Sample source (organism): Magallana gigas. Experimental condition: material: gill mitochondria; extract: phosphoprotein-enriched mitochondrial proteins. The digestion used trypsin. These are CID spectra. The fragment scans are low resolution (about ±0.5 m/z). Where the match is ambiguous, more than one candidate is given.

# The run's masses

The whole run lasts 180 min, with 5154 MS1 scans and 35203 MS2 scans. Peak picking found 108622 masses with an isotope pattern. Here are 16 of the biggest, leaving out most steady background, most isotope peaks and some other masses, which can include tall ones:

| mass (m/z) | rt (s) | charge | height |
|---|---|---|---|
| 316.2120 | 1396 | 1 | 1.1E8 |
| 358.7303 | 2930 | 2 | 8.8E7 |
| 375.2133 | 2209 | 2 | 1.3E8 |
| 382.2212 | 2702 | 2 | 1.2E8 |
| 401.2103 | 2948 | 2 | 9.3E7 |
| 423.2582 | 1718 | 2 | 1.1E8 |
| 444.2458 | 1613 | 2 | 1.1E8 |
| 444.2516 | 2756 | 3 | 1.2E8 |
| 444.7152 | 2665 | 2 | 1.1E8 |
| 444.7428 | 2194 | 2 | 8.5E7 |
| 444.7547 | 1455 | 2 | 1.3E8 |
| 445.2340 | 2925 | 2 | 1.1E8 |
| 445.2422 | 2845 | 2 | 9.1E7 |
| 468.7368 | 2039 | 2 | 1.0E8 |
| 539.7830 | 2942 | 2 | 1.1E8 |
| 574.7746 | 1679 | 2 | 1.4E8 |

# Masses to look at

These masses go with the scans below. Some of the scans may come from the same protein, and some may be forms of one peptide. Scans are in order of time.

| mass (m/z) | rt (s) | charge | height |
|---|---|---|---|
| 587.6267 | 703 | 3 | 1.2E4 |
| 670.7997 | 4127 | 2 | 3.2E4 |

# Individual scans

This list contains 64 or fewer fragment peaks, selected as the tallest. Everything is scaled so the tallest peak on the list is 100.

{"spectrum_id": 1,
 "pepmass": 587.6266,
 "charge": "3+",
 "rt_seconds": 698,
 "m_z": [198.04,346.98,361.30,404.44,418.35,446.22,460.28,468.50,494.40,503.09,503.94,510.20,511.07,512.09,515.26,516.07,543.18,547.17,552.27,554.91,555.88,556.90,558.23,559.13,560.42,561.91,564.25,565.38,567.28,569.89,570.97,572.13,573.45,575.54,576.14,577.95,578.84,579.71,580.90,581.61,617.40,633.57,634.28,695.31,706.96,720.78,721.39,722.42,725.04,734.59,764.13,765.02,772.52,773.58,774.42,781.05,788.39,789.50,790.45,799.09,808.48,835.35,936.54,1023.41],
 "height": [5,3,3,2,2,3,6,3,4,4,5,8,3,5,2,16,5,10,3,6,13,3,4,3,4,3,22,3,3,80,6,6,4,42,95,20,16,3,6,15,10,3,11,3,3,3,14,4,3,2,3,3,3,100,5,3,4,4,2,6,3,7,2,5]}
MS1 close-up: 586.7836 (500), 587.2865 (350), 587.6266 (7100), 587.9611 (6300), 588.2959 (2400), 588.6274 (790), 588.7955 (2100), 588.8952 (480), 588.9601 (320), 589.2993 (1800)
Peptide call: QSPSKPISTNSSSPSEK
Match confidence: confident, 99%
Assignments:
- y5+, 547.17
- y6+, 634.28
- y8+, 835.35
- y8++, 418.35
- y9+, 936.54
- y10+, 1023.41
- y12++, 617.40
- y14++, 725.04
- y15++, 773.58
- y15+++, 516.07
- b11++, 564.25
- b2-H2O+, 198.04
- y7+ or b7-NH3+, 721.39
- parent-H2O+++, 581.61

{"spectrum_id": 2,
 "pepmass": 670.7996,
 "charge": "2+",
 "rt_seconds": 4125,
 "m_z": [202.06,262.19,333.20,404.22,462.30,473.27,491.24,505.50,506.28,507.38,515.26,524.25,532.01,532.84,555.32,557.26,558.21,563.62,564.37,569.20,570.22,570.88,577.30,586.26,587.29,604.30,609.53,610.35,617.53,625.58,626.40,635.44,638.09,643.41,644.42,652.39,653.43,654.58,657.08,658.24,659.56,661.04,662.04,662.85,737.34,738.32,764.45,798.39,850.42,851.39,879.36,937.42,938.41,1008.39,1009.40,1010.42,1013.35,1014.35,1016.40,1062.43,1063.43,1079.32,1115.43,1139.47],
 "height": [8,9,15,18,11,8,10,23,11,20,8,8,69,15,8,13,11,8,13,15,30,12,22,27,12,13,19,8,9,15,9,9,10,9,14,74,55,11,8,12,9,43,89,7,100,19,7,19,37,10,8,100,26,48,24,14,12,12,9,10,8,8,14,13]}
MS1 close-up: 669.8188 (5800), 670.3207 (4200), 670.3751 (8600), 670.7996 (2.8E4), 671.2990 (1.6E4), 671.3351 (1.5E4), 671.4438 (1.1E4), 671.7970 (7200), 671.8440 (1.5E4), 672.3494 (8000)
Peptide call: SNMASIC[Carbamidomethyl]DSLSR
Match confidence: confident, 99%
Assignments:
- y2+, 262.19
- y4+, 462.30
- y5+, 577.30
- y6+, 737.34
- y7+, 850.42
- y8+, 937.42
- y9+, 1008.39
- y10+, 1139.47
- b2+, 202.06
- b3+, 333.20
- b4+, 404.22
- b5+, 491.24
- b6+, 604.30
- b7+, 764.45
- b8+, 879.36
- b10+, 1079.32
- b5-H2O+, 473.27
- b6-H2O+, 586.26
- b10-NH3+, 1062.43
- parent-H2O++, 662.04
- y6+ 13C, 738.32
- y7+ 13C, 851.39
- y8+ 13C, 938.41
- y9+ 13C, 1009.40
- b10-NH3+ 13C, 1063.43

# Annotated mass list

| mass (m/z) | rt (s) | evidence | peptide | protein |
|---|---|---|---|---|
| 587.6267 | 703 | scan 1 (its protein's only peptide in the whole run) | QSPSKPISTNSSSPSEK | PDZ domain-containing protein (A0A8W8L853) (rests on one peptide) |
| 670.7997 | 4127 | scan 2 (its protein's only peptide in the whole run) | SNMASIC[Carbamidomethyl]DSLSR | NAD(P)H-hydrate epimerase (A0A8W8HKP1) (rests on one peptide) |